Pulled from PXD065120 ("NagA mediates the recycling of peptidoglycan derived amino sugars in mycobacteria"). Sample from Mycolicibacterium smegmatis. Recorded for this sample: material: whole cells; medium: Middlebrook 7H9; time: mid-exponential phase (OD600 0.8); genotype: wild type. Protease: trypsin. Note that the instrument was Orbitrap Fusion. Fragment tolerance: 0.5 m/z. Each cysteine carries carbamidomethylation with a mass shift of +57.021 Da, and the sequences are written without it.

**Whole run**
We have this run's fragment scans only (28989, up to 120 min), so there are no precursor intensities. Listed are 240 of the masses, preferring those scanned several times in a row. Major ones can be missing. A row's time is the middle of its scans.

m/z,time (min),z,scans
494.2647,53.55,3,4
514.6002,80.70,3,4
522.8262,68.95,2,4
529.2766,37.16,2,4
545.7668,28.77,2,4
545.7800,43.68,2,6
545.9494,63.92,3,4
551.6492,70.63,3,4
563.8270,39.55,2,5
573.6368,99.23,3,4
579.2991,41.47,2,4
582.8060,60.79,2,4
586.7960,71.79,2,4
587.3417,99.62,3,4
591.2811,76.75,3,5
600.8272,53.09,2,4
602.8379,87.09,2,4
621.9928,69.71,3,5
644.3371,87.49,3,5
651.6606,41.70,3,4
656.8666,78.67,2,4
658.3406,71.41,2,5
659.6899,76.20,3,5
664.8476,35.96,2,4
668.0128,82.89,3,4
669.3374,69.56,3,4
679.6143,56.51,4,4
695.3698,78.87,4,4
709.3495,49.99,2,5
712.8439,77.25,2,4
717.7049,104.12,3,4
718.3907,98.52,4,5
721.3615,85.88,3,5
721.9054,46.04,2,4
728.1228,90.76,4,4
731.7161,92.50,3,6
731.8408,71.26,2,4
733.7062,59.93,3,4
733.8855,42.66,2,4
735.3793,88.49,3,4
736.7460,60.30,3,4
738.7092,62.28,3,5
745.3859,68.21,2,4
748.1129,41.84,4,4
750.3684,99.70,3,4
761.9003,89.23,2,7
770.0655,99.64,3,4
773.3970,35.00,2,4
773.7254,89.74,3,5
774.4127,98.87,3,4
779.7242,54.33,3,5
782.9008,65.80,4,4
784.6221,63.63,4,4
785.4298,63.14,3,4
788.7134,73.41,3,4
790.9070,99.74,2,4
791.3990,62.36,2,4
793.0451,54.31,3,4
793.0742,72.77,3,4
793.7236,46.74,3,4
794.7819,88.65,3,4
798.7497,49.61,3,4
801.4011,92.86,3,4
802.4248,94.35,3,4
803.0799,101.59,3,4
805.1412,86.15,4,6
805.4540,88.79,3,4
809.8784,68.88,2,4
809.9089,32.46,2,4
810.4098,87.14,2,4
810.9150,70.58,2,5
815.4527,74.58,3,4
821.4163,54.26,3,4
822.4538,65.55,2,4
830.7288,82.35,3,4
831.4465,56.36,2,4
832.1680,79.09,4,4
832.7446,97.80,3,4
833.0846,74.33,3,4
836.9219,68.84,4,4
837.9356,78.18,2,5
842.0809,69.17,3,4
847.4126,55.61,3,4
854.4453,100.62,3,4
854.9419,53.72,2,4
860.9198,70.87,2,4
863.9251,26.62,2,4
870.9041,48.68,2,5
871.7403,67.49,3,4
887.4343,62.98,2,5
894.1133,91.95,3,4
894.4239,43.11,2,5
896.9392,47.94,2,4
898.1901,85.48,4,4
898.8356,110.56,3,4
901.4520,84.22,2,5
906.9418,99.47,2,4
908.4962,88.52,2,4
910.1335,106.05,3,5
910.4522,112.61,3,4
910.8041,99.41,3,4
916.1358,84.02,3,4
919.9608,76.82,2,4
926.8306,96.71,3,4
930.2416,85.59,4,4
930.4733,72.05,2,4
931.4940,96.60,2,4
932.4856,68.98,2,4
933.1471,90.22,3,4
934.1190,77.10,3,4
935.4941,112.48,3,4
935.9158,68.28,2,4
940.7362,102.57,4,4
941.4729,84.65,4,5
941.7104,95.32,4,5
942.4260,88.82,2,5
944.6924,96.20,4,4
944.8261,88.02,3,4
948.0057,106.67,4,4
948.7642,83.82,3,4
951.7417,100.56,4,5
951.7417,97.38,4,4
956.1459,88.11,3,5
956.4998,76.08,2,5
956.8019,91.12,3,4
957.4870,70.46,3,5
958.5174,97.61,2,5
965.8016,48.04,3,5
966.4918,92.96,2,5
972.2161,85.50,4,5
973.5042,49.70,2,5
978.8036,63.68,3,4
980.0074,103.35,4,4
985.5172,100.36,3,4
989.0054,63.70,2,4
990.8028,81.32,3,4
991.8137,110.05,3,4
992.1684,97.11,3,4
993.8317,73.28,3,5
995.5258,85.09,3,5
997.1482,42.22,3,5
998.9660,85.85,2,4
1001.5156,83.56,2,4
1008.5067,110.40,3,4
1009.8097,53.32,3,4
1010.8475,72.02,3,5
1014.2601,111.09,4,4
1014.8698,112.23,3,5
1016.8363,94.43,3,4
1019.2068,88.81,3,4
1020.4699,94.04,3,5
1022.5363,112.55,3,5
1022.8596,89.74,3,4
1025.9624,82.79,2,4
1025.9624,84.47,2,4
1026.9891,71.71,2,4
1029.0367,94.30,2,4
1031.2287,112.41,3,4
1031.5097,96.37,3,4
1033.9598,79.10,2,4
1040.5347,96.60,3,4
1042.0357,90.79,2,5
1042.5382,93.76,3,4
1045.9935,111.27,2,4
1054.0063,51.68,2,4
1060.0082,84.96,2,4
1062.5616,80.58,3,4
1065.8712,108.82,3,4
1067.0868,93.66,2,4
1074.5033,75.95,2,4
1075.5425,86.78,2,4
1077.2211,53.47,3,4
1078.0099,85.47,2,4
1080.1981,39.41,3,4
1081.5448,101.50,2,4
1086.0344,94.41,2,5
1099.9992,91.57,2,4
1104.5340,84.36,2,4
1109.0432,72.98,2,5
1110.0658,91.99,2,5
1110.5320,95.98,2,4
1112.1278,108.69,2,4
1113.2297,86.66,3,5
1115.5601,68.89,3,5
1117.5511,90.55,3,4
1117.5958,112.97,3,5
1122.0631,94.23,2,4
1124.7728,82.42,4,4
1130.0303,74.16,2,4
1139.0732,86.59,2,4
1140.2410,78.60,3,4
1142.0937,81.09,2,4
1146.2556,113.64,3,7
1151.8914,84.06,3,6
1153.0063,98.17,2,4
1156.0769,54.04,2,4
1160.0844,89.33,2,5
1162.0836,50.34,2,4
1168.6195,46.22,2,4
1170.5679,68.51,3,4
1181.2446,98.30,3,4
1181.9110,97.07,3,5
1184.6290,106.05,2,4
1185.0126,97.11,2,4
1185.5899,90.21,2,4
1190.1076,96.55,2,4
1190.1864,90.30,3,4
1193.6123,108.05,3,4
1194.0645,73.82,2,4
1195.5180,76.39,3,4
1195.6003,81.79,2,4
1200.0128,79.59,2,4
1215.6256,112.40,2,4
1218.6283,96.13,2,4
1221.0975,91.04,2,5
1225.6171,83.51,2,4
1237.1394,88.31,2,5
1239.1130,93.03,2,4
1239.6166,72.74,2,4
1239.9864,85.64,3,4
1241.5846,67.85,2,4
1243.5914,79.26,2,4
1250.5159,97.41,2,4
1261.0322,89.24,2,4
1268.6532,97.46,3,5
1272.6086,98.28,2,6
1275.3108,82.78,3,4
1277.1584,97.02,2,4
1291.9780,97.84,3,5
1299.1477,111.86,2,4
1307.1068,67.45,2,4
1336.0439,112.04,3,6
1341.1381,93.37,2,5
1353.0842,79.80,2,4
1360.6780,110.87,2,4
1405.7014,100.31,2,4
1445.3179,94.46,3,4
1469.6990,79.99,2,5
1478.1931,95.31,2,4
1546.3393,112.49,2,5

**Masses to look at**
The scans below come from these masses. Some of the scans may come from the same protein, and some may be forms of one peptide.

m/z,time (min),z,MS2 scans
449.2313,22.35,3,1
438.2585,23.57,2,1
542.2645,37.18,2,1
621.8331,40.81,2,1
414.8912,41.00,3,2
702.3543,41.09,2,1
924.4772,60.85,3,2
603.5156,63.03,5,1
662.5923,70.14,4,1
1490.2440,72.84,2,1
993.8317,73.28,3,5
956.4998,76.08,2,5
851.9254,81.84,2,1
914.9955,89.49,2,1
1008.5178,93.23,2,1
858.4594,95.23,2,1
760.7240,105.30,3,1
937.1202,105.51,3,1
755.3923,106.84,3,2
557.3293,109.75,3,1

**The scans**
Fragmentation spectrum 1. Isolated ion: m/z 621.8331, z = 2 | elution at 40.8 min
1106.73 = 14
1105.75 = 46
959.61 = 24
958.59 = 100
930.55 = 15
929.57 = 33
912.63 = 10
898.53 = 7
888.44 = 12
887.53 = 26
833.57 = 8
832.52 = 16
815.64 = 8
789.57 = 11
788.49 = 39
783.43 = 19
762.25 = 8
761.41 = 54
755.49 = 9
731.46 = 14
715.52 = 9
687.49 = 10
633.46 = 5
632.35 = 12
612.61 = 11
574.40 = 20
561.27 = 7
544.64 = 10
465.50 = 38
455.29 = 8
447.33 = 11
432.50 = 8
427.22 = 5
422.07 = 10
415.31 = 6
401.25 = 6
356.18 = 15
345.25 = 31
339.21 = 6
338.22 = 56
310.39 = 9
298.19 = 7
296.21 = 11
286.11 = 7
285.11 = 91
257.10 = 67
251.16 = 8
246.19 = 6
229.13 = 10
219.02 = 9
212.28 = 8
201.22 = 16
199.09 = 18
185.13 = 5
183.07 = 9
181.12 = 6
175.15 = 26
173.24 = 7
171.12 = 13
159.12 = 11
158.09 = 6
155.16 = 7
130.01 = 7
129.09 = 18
Annotated peaks:
158.09  y1-NH3
175.15  y1
229.13  y2-NH3
246.19  y2
257.10  a2
285.11  b2
338.22  b3-H2O
345.25  y3
356.18  b3
427.22  a4
455.29  b4
574.40  y6
687.49  y7
755.49  a8
783.43  b8
788.49  y8
789.57  y8 isotope
887.53  y9
888.44  y9 isotope
898.53  b9
958.59  y10
959.61  y10 isotope
1105.75  y11
1106.73  y11 isotope
Peptide call: HFAVTLGGDVAR 0.99
From: FeS assembly protein SufD (MSMEI_3044, I7FLB0)

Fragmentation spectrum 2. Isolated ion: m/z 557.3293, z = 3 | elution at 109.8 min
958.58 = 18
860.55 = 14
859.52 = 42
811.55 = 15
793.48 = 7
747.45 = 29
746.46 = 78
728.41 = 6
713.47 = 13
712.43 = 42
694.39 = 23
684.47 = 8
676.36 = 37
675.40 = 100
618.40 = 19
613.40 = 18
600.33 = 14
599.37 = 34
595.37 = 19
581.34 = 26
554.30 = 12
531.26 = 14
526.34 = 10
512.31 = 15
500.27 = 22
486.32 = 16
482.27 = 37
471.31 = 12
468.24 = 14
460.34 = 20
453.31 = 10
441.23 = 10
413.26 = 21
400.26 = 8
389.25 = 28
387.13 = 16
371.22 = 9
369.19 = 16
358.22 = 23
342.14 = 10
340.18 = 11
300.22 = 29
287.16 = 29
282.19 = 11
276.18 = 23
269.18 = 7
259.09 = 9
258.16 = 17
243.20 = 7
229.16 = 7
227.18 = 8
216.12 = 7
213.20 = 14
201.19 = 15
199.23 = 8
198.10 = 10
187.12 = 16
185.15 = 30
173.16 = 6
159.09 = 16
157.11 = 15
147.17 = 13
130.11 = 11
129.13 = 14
Annotated peaks:
129.13  y1-H2O
147.17  y1
159.09  a2
187.12  b2
258.16  y2-H2O
276.18  y2
282.19  b3-H2O
300.22  b3
371.22  b4
389.25  y3
460.34  y4
468.24  b5-H2O
486.32  b5
531.26  y5
581.34  b6-H2O
599.37  b6
618.40  y6
675.40  y7
676.36  y7 isotope
684.47  a7
712.43  b7
713.47  b7 isotope
728.41  y8-H2O
746.46  y8
747.45  y8 isotope
793.48  b8-H2O
811.55  b8
859.52  y9
860.55  y9 isotope
958.58  y10
Peptide call: VSLADLIVLAGSAAIEK 0.99
From: Catalase-peroxidase 2 (katG2, A0QXX7)

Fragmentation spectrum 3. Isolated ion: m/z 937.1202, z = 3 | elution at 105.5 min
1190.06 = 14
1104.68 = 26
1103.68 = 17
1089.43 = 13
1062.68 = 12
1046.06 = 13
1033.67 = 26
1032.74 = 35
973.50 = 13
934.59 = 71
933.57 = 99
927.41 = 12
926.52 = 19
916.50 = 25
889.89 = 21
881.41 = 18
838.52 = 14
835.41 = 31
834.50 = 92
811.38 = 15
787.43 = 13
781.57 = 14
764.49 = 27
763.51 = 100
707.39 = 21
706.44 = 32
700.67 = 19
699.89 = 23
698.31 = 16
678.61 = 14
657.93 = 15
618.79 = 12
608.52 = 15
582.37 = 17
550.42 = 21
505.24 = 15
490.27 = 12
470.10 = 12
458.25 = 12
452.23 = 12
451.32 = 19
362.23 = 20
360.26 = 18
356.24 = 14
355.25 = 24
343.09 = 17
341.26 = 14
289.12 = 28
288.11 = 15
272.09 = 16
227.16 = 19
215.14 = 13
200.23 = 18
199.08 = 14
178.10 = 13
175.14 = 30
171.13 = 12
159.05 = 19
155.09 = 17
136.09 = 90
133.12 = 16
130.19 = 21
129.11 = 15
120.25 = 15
Annotated peaks:
136.09  immonium Y
175.14  y1
199.08  b2-H2O
288.11  y2
451.32  y3
550.42  y4
706.44  y6
763.51  y7
764.49  y7 isotope
834.50  y8
835.41  y8 isotope
933.57  y9
934.59  y9 isotope
1032.74  y10
1033.67  y10 isotope
1103.68  y11
Peptide call: DTYPEQNLDNDLCQAVVAGGVVYLR 0.90
From: Endoribonuclease L-PSP superfamily protein (MSMEG_1681, A0QT19)

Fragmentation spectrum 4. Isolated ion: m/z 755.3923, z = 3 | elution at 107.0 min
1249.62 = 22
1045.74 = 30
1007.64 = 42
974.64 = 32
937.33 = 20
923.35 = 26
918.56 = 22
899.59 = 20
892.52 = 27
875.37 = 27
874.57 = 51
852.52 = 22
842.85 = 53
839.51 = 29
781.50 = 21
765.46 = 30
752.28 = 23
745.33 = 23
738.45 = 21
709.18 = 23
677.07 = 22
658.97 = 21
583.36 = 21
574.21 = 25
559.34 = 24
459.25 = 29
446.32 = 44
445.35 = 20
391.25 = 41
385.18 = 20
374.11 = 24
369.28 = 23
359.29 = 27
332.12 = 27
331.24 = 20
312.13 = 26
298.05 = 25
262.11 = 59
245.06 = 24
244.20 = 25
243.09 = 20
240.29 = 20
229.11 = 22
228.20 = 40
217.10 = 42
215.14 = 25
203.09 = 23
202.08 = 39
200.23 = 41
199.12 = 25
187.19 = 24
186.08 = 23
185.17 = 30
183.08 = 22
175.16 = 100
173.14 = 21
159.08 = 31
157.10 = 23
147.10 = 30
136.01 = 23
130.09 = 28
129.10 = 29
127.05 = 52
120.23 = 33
Annotated peaks:
129.10  y1-H2O
147.10  y1
175.16  a2
185.17  b2-H2O
228.20  y2-H2O
262.11  a3
359.29  y3
709.18  y13++ or b14-H2O++
765.46  y14++
874.57  y16++
899.59  y8-H2O
974.64  y9
1045.74  y10
Peptide call: AMSNIAM(+15.99)LLEEAGSSLRDIVK 0.90
From: Endoribonuclease L-PSP superfamily protein (MSMEG_1681, A0QT19)

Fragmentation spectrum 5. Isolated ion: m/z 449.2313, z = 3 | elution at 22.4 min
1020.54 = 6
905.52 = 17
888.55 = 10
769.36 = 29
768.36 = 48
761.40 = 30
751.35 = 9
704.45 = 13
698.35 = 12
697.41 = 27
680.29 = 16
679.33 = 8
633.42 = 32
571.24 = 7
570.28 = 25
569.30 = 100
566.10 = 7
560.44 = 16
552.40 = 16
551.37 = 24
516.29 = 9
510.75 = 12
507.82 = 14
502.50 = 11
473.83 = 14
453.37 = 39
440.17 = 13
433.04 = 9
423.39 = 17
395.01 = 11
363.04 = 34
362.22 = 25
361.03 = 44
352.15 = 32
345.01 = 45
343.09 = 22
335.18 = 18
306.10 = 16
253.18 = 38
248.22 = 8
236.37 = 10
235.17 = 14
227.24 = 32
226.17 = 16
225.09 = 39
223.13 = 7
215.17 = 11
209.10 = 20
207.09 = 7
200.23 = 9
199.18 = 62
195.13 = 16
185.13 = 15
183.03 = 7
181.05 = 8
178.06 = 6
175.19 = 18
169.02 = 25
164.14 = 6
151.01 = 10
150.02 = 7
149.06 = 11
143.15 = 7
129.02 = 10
Annotated peaks:
175.19  y1
199.18  a2
227.24  b2
335.18  y2
423.39  b4-H2O
453.37  y7++
510.75  y8++
551.37  y9-H2O++ or y4-H2O
560.44  y9++
569.30  y4
570.28  y4 isotope
697.41  y5
698.35  y5 isotope
751.35  y6-NH3
768.36  y6
769.36  y6 isotope
905.52  y7
1020.54  y8
Peptide call: LLVDHAQPHCR 0.99
From: FeS assembly protein SufD (MSMEI_3044, I7FLB0)

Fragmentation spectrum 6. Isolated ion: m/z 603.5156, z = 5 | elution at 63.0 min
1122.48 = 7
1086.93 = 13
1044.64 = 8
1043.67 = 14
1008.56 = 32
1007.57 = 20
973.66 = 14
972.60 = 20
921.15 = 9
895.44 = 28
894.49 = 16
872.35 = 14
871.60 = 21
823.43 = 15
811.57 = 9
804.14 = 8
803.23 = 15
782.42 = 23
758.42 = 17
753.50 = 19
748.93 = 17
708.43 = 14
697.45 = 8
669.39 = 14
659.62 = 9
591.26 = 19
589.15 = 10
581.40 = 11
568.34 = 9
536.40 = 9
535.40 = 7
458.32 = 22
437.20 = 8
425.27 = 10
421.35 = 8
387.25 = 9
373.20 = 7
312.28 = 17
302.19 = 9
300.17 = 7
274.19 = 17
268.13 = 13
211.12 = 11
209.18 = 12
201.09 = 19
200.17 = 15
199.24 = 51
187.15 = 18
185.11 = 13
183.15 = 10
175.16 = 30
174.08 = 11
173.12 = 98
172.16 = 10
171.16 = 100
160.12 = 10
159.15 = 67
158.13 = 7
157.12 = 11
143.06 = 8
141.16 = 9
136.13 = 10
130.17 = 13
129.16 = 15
Annotated peaks:
157.12  y1-H2O
159.15  immonium W
171.16  a2
175.16  y1
199.24  b2
268.13  b3-H2O
387.25  y3
458.32  y4
659.62  y12++
753.50  y14++ or b7-H2O
758.42  y7
803.23  y15++
871.60  y8
921.15  y17++
972.60  y9
973.66  y9 isotope
1043.67  y10
1044.64  y10 isotope
1086.93  y20++
1122.48  y21++
Peptide call: VVSIADWADDTVHVSTHHATLGKDAVLR 0.99
From: FeS assembly protein SufD (MSMEI_3044, I7FLB0)

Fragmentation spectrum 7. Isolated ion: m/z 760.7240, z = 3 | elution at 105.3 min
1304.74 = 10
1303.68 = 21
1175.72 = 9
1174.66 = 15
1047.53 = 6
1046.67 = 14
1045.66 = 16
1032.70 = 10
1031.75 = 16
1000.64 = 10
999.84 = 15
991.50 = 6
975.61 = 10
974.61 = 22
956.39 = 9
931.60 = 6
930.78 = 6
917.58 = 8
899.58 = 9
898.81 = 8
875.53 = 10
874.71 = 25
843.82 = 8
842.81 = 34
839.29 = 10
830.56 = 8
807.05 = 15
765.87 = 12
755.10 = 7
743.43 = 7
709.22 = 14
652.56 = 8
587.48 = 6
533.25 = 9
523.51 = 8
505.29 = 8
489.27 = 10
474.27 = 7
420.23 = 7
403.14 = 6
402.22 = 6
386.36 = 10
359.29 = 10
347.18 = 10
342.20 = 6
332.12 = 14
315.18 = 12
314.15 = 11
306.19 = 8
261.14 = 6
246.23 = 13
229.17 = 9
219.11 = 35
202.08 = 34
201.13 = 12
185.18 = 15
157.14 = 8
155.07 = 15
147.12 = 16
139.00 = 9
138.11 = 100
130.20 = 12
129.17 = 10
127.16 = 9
Against scan 4, the neutral mass is about 16.00 Da heavier. The peaks in common include scan 4's y1, y3, y9, y10, y14++ and y16++.
Annotated peaks:
129.17  y1-H2O
130.20  y1-NH3
147.12  y1
201.13  b2-H2O
219.11  b2
229.17  y2-NH3
246.23  y2
306.19  b3
342.20  y3-NH3
359.29  y3
402.22  b4-H2O
403.14  b4-NH3
420.23  b4
474.27  y4
489.27  b9++
523.51  y10++
533.25  b5
652.56  y12++
709.22  y13++
743.43  y6
765.87  y14++
830.56  y7
839.29  y15++
874.71  y16++
899.58  y8-H2O
917.58  y8
974.61  y9
975.61  y9 isotope
1031.75  y19++
1045.66  y10
1174.66  y11
1175.72  y11 isotope
1303.68  y12
1304.74  y12 isotope
Peptide call: AM(+15.99)SNIAM(+15.99)LLEEAGSSLRDIVK 0.99
From: Endoribonuclease L-PSP superfamily protein (MSMEG_1681, A0QT19)

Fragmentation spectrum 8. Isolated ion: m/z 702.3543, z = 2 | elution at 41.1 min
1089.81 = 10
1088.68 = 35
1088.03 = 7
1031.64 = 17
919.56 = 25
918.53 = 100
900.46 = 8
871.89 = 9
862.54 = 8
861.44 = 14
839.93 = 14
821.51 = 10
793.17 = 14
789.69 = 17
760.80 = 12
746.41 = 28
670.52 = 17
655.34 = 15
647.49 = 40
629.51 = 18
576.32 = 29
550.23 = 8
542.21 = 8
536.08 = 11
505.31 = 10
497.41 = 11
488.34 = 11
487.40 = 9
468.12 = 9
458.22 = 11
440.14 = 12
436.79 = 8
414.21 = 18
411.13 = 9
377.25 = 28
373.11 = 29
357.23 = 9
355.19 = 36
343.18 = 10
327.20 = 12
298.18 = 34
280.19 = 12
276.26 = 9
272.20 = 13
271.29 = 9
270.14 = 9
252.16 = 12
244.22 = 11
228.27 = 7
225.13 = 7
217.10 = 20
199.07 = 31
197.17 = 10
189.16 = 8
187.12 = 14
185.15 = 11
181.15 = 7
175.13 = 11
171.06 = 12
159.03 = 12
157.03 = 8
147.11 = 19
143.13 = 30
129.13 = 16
Annotated peaks:
129.13  y1-H2O
147.11  y1
189.16  a2
199.07  b2-H2O
217.10  b2
276.26  y2
298.18  b3-H2O
355.19  b4-H2O
373.11  b4
377.25  y3
458.22  a5
505.31  y4
576.32  y5
647.49  y6
746.41  y7
861.44  y8
862.54  y8 isotope
900.46  y9-H2O
918.53  y9
919.56  y9 isotope
1031.64  y10
1088.68  y11
1089.81  y11 isotope
Peptide call: ESVGIGDVAAQTEK 0.99
From: Endoribonuclease L-PSP superfamily protein (MSMEG_1681, A0QT19)

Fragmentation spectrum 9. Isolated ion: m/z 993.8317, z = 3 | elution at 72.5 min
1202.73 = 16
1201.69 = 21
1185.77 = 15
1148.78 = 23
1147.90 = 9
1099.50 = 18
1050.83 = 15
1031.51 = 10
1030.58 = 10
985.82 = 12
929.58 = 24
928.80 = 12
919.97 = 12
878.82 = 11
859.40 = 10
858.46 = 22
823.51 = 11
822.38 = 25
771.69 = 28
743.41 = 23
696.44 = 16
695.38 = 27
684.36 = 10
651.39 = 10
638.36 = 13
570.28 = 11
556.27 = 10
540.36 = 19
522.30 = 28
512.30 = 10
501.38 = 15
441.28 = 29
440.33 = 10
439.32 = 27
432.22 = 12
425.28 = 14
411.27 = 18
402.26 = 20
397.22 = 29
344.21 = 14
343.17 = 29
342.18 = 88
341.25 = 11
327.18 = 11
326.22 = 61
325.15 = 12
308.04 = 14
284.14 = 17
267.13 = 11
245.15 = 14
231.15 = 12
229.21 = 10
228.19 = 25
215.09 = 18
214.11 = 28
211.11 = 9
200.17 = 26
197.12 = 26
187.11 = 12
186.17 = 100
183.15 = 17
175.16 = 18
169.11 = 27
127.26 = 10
Annotated peaks:
175.16  y1
186.17  a2
197.12  b2-NH3
214.11  b2
325.15  b3-NH3
342.18  b3
402.26  y3
441.28  b4
501.38  y4
556.27  b5
638.36  y5
695.38  y6
771.69  y15++
822.38  y16++
858.46  y7
859.40  y7 isotope
929.58  y8
985.82  y19++
1030.58  y9
1099.50  y21++
1201.69  y11
1202.73  y11 isotope
Peptide call: NVQVDEPVEITITGPGEGNTAYGHVQVR 0.99
From: FeS assembly protein SufD (MSMEI_3044, I7FLB0)

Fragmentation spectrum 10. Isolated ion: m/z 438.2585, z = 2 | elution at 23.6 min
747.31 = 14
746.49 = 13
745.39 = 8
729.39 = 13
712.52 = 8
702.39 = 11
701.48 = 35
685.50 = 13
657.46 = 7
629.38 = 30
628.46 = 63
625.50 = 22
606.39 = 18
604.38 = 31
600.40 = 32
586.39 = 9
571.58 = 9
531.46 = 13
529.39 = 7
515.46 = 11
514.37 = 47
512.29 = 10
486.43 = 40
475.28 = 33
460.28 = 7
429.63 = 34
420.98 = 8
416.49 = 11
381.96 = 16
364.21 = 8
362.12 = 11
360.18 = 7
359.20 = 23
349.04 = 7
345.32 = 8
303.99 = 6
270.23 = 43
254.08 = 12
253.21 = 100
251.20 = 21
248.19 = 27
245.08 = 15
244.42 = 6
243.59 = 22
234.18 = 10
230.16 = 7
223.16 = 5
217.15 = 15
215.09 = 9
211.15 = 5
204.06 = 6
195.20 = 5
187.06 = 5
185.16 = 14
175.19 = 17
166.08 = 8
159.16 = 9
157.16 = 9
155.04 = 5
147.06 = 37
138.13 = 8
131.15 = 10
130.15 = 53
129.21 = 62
Annotated peaks:
129.21  y1-H2O
147.06  y1
230.16  y2-H2O
248.19  y2
253.21  b2-NH3
270.23  b2
362.12  y3
381.96  y6++
429.63  precursor-H2O++
514.37  b4
515.46  b4 isotope
606.39  y5
628.46  b5
629.38  b5 isotope
712.52  b6-NH3
729.39  b6
Peptide call: IRPFNTK 0.99
From: Endoribonuclease L-PSP superfamily protein (MSMEG_1681, A0QT19)

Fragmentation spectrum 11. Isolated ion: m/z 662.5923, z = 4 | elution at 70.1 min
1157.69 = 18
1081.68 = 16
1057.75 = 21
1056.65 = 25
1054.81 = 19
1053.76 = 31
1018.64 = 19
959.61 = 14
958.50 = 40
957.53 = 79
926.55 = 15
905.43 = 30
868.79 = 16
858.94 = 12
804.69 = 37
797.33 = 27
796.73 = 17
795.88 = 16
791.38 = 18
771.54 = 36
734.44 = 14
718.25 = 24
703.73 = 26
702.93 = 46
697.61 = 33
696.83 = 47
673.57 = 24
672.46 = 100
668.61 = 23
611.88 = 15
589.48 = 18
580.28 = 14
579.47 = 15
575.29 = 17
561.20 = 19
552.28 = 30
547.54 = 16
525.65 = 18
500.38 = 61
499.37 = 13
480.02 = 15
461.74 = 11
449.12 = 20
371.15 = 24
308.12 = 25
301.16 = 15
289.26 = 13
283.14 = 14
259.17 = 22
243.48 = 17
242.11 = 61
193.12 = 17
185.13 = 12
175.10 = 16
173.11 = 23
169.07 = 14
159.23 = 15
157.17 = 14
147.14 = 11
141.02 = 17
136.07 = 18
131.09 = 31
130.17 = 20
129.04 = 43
Annotated peaks:
129.04  b2
159.23  immonium W
175.10  y1
242.11  b3
500.38  y4
579.47  y10++ or y15+++
672.46  y6
673.57  y6 isotope
702.93  y19+++
771.54  y7
797.33  b9
804.69  y14++
868.79  y15++
957.53  y8
958.50  y8 isotope
1053.76  y19++
1056.65  y9
1157.69  y10
Peptide call: GALQGDPASDKPDTHTVWVGDVLIR 0.99
From: FeS assembly protein SufD (MSMEI_3044, I7FLB0)

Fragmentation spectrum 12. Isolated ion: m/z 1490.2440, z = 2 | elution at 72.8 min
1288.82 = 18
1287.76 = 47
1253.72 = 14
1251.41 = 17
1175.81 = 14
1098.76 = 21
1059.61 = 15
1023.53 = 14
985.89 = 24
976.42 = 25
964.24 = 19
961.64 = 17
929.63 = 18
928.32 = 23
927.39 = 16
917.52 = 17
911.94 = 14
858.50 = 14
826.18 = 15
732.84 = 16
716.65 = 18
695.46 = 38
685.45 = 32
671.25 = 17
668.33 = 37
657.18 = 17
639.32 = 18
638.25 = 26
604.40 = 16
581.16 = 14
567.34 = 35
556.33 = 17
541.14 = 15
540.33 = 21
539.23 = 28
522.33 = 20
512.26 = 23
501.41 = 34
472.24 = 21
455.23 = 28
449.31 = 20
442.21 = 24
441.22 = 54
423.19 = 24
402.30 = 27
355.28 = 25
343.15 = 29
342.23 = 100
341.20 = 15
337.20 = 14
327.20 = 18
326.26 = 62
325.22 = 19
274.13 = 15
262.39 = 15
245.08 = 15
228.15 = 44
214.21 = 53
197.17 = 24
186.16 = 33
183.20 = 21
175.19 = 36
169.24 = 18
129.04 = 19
Same neutral mass as scan 9, at another charge and at about the same time. Shared peaks include scan 9's b4, b5, y1, y3, y4, y6, y7 and y8.
Annotated peaks:
175.19  y1
186.16  a2
197.17  b2-NH3
214.21  b2
274.13  y2
325.22  b3-NH3
342.23  b3
402.30  y3
441.22  b4
501.41  y4
539.23  b5-NH3
556.33  b5
668.33  b6-NH3
685.45  b6
695.46  y6
858.50  y7
929.63  y8
Peptide call: NVQVDEPVEITITGPGEGNTAYGHVQVR 0.99
From: FeS assembly protein SufD (MSMEI_3044, I7FLB0)

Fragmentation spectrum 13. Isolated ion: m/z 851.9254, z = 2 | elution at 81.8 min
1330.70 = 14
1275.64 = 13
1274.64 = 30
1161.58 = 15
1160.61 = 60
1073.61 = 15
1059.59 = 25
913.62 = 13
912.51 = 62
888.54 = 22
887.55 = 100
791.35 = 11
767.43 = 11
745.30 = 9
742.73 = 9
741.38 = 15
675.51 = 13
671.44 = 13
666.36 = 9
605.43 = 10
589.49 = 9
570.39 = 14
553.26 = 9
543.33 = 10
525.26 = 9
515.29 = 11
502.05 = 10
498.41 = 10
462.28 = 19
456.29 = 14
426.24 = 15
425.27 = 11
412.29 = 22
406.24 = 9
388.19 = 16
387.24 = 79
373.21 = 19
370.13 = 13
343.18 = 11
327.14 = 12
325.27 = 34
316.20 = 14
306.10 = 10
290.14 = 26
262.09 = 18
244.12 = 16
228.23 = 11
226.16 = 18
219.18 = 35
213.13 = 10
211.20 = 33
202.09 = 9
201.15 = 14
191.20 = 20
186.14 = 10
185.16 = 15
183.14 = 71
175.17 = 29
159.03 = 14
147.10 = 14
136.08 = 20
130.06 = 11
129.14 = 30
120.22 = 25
Annotated peaks:
129.14  y1-H2O
147.10  y1
159.03  immonium W
191.20  a2
201.15  b2-H2O
219.18  b2
262.09  y2
316.20  b3
462.28  y4
515.29  a5
525.26  b5-H2O
543.33  b5
675.51  y6
887.55  y8
888.54  y8 isotope
1073.61  y9
1160.61  y10
1161.58  y10 isotope
1274.64  y11
1275.64  y11 isotope
Peptide call: FAPINSWPDNVSLDK 0.99
From: Catalase-peroxidase 2 (katG2, A0QXX7)

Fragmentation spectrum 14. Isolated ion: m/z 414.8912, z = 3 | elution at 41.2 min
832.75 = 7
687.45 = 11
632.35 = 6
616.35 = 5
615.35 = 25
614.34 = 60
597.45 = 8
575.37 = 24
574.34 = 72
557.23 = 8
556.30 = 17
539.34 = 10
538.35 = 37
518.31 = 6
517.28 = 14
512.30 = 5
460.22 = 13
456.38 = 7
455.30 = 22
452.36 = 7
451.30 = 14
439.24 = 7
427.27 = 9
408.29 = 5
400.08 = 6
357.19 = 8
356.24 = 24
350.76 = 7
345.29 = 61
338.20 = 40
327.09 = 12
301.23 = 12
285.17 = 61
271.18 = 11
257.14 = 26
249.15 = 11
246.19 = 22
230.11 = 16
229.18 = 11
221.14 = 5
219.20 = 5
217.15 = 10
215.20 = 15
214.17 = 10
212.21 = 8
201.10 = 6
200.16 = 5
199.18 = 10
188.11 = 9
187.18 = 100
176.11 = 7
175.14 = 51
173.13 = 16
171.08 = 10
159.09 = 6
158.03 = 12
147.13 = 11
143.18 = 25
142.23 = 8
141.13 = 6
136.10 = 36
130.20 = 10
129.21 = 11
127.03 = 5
Same neutral mass as scan 1, at another charge and at about the same time. The peaks in common include scan 1's b2, b3, b4, y1, y2, y3, y6 and y7.
Annotated peaks:
143.18  b2++
173.13  y3++
175.14  y1
229.18  y2-NH3
246.19  y2
257.14  a2
285.17  b2
338.20  b3-H2O
345.29  y3
356.24  b3
357.19  b3 isotope
427.27  a4
455.30  b4
456.38  b4 isotope
460.22  y4
517.28  y5
518.31  y5 isotope
538.35  b5-H2O
539.34  b5-H2O isotope
556.30  b5
557.23  b5 isotope
574.34  y6
575.37  y6 isotope
687.45  y7
Peptide call: HFAVTLGGDVAR 0.99
From: FeS assembly protein SufD (MSMEI_3044, I7FLB0)

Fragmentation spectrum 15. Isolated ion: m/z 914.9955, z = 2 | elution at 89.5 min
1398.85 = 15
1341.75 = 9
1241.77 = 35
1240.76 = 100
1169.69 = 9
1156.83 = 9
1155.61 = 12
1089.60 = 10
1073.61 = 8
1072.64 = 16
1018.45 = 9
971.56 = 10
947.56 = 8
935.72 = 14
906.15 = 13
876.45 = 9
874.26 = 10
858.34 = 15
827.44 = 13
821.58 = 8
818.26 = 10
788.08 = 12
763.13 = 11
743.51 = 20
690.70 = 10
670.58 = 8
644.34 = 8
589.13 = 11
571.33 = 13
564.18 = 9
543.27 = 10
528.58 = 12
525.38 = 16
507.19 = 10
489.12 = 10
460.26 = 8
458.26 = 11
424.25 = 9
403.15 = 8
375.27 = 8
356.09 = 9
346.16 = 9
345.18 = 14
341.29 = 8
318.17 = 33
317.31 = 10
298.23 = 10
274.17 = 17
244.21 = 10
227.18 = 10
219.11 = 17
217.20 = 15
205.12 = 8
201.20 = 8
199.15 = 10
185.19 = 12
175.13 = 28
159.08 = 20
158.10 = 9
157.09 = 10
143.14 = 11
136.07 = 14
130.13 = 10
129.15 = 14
Annotated peaks:
143.14  a2
157.09  y1-H2O
175.13  y1
318.17  b3
345.18  y3
460.26  a5
571.33  b6-H2O
644.34  y6
743.51  y7
906.15  precursor-H2O++
971.56  y9 or b10
1072.64  y10
1073.61  y10 isotope
1240.76  y12
1241.77  y12 isotope
1341.75  y13
1398.85  y14
Peptide call: IGM(+15.99)LGTPATIDVVAEGLR 0.99
From: pyridoxal kinase (MSMEG_0464, A0QPP0)

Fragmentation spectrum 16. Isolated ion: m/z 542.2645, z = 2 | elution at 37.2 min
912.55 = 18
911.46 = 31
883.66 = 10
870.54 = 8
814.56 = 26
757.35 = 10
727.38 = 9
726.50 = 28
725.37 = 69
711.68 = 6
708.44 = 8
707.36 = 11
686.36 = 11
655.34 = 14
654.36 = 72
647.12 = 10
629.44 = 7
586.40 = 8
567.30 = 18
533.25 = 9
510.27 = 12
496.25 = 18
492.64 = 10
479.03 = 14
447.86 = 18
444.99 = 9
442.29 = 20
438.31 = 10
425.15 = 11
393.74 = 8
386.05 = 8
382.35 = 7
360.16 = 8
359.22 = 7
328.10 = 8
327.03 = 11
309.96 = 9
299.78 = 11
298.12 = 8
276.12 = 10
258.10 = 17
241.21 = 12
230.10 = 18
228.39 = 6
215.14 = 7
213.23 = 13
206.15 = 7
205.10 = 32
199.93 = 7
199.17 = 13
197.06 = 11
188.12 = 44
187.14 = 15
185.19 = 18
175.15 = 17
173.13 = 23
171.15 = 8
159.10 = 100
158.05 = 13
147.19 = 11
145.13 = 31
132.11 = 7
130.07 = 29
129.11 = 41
Annotated peaks:
145.13  a2
159.10  immonium W
173.13  b2
175.15  y1
359.22  b3
425.15  y3
496.25  y4
533.25  precursor-H2O++
567.30  y5
654.36  y6
655.34  y6 isotope
707.36  y7-H2O
725.37  y7
726.50  y7 isotope
911.46  y8
912.55  y8 isotope
Peptide call: TAWASAASYR 0.99
From: Catalase-peroxidase 2 (katG2, A0QXX7)

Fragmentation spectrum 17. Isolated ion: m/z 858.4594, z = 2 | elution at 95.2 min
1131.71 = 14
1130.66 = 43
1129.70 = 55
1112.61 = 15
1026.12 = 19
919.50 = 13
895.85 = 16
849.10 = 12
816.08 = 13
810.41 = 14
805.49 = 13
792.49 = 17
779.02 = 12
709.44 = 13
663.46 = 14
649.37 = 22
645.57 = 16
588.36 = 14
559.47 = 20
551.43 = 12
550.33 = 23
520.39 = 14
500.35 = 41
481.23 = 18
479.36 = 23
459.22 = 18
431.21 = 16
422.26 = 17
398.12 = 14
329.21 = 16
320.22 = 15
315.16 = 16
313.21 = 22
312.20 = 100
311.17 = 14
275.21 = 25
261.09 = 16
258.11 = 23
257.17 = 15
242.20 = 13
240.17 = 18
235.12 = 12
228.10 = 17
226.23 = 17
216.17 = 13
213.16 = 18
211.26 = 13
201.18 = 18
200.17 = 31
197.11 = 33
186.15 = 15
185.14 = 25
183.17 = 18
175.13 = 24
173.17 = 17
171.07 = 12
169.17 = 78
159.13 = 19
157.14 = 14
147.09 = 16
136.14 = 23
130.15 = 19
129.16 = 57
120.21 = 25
Annotated peaks:
120.21  immonium F
129.16  b2 or y1-H2O
147.09  y1
226.23  b3
257.17  y2-H2O
275.21  y2
422.26  y3 or b5-H2O
479.36  y4
550.33  y5
649.37  y6
805.49  y8
919.50  y9
1112.61  y11-NH3
1129.70  y11
1130.66  y11 isotope
Peptide call: GAPVDFPLNGVVAGFQK 0.99
From: Peptidyl-prolyl cis-trans isomerase (MSMEG_3434, A0QXV0)

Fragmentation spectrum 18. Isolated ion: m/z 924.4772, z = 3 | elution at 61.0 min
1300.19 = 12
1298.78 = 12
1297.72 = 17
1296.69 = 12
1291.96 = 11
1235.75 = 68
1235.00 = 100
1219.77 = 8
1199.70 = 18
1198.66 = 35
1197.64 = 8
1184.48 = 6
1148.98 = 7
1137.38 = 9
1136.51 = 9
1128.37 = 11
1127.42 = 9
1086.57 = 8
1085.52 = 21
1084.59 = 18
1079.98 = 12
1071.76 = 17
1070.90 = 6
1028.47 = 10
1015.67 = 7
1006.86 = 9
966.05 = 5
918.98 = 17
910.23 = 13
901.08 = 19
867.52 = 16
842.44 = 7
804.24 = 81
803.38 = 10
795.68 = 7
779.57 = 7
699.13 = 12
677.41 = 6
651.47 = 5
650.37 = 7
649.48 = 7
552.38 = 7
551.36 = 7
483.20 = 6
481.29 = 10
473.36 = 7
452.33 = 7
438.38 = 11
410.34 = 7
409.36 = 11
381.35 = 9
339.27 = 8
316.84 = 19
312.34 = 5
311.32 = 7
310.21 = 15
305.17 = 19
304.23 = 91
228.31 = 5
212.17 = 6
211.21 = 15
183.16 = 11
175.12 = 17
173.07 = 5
Annotated peaks:
173.07  b2
175.12  y1
304.23  y2
316.84  y5++
381.35  y6++
473.36  a6
481.29  y8++
483.20  b6-H2O
779.57  y14++
795.68  y21+++
901.08  y25+++
1079.98  y19++
1136.51  y20++
1197.64  b12-NH3
1235.00  b24++
1300.19  y24++
Peptide call: ATGSALIEVSERPGVTIETVERGDER 0.90
From: FeS assembly protein SufD (MSMEI_3044, I7FLB0)

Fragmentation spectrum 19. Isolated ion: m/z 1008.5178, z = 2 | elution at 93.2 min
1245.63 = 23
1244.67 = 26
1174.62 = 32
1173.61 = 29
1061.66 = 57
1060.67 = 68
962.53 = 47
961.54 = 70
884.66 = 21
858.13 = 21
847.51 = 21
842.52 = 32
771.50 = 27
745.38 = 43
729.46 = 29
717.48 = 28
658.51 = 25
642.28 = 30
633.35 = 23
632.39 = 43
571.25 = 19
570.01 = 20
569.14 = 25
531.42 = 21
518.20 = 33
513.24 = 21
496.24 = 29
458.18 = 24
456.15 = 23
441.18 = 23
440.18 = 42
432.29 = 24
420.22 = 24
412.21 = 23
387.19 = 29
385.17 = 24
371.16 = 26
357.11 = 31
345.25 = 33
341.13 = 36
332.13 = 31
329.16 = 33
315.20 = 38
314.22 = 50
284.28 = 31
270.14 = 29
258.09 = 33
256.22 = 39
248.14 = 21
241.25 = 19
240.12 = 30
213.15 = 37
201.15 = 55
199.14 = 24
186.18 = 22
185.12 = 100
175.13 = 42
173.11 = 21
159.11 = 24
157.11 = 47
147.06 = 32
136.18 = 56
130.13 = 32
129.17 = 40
Annotated peaks:
129.17  y1-H2O
147.06  y1
157.11  a2
185.12  b2
256.22  b3
314.22  y3-H2O
332.13  y3
385.17  b4
496.24  b5-NH3
513.24  b5
518.20  y5
632.39  y6
633.35  y6 isotope
642.28  b6
745.38  y7
771.50  b7
842.52  b8
961.54  y9
962.53  y9 isotope
1060.67  y10
1061.66  y10 isotope
1173.61  y11
1244.67  y12
1245.63  y12 isotope
Peptide call: ALAEQEEAIVSELNSVQGK selected as M+1 0.90
From: Isocitrate dehydrogenase [NADP] (MSMEG_1654, A0QSZ3)

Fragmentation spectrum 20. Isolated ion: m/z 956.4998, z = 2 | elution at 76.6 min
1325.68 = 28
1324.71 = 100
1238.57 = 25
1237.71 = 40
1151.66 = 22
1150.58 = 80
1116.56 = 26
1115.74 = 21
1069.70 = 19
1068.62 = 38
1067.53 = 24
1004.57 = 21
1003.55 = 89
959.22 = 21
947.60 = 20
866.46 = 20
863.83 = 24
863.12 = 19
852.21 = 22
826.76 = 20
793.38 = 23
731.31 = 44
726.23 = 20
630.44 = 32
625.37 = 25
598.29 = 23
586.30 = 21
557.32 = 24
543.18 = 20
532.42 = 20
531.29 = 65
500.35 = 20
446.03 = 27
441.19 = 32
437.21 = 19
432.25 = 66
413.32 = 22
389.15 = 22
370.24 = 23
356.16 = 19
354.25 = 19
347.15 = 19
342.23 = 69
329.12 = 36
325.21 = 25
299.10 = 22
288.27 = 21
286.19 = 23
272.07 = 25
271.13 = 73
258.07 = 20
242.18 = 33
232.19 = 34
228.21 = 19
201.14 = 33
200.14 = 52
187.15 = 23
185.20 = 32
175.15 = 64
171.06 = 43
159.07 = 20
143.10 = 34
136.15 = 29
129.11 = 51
Annotated peaks:
143.10  a2
171.06  b2
175.15  y1
232.19  y2
242.18  b3
342.23  a4
370.24  b4
413.32  a5
432.25  y4
441.19  b5
531.29  y5
532.42  y5 isotope
630.44  y6
731.31  y7
947.60  precursor-H2O++
1003.55  y10
1004.57  y10 isotope
1150.58  y11
1151.66  y11 isotope
1237.71  y12
1238.57  y12 isotope
1324.71  y13
1325.68  y13 isotope
Peptide call: VAAQAFSSFSNATVVTVGR 0.99
From: FeS assembly protein SufD (MSMEI_3044, I7FLB0)

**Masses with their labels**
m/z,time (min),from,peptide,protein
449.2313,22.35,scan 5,LLVDHAQPHCR,FeS assembly protein SufD (I7FLB0)
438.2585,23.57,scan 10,IRPFNTK,Endoribonuclease L-PSP superfamily protein (A0QT19)
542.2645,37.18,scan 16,TAWASAASYR,katG2
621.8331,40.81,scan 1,HFAVTLGGDVAR,FeS assembly protein SufD (I7FLB0)
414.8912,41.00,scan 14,HFAVTLGGDVAR,FeS assembly protein SufD (I7FLB0)
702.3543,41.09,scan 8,ESVGIGDVAAQTEK,Endoribonuclease L-PSP superfamily protein (A0QT19)
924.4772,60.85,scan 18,ATGSALIEVSERPGVTIETVERGDER,FeS assembly protein SufD (I7FLB0)
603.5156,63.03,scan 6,VVSIADWADDTVHVSTHHATLGKDAVLR,FeS assembly protein SufD (I7FLB0)
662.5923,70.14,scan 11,GALQGDPASDKPDTHTVWVGDVLIR,FeS assembly protein SufD (I7FLB0)
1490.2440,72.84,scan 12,NVQVDEPVEITITGPGEGNTAYGHVQVR,FeS assembly protein SufD (I7FLB0)
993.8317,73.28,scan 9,NVQVDEPVEITITGPGEGNTAYGHVQVR,FeS assembly protein SufD (I7FLB0)
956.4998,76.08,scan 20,VAAQAFSSFSNATVVTVGR,FeS assembly protein SufD (I7FLB0)
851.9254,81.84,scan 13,FAPINSWPDNVSLDK,katG2
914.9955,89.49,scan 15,IGM(+15.99)LGTPATIDVVAEGLR,pyridoxal kinase (A0QPP0)
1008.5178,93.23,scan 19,ALAEQEEAIVSELNSVQGK selected as M+1,Isocitrate dehydrogenase [NADP] (A0QSZ3)
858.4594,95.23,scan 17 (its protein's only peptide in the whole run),GAPVDFPLNGVVAGFQK,Peptidyl-prolyl cis-trans isomerase (A0QXV0) (rests on one peptide)
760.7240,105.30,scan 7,AM(+15.99)SNIAM(+15.99)LLEEAGSSLRDIVK,Endoribonuclease L-PSP superfamily protein (A0QT19)
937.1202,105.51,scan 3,DTYPEQNLDNDLCQAVVAGGVVYLR,Endoribonuclease L-PSP superfamily protein (A0QT19)
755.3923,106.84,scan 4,AMSNIAM(+15.99)LLEEAGSSLRDIVK,Endoribonuclease L-PSP superfamily protein (A0QT19)
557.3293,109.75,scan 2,VSLADLIVLAGSAAIEK,katG2

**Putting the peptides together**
- Scans 1, 5, 6, 9, 11, 12, 14, 18 and 20: 7 peptides of FeS assembly protein SufD (MSMEI_3044, I7FLB0). These scans cover residues 67-92, 103-149, 184-223, 255-265 and 272-296 of its 403 residues.
- Scans 2, 13 and 16: 3 peptides of Catalase-peroxidase 2 (katG2, A0QXX7). These scans cover residues 135-149, 483-492 and 545-561 of its 748 residues.
- Scans 3, 4, 7, 8 and 10: 4 peptides of Endoribonuclease L-PSP superfamily protein (MSMEG_1681, A0QT19). These scans cover residues 14-45 and 56-90 of its 147 residues.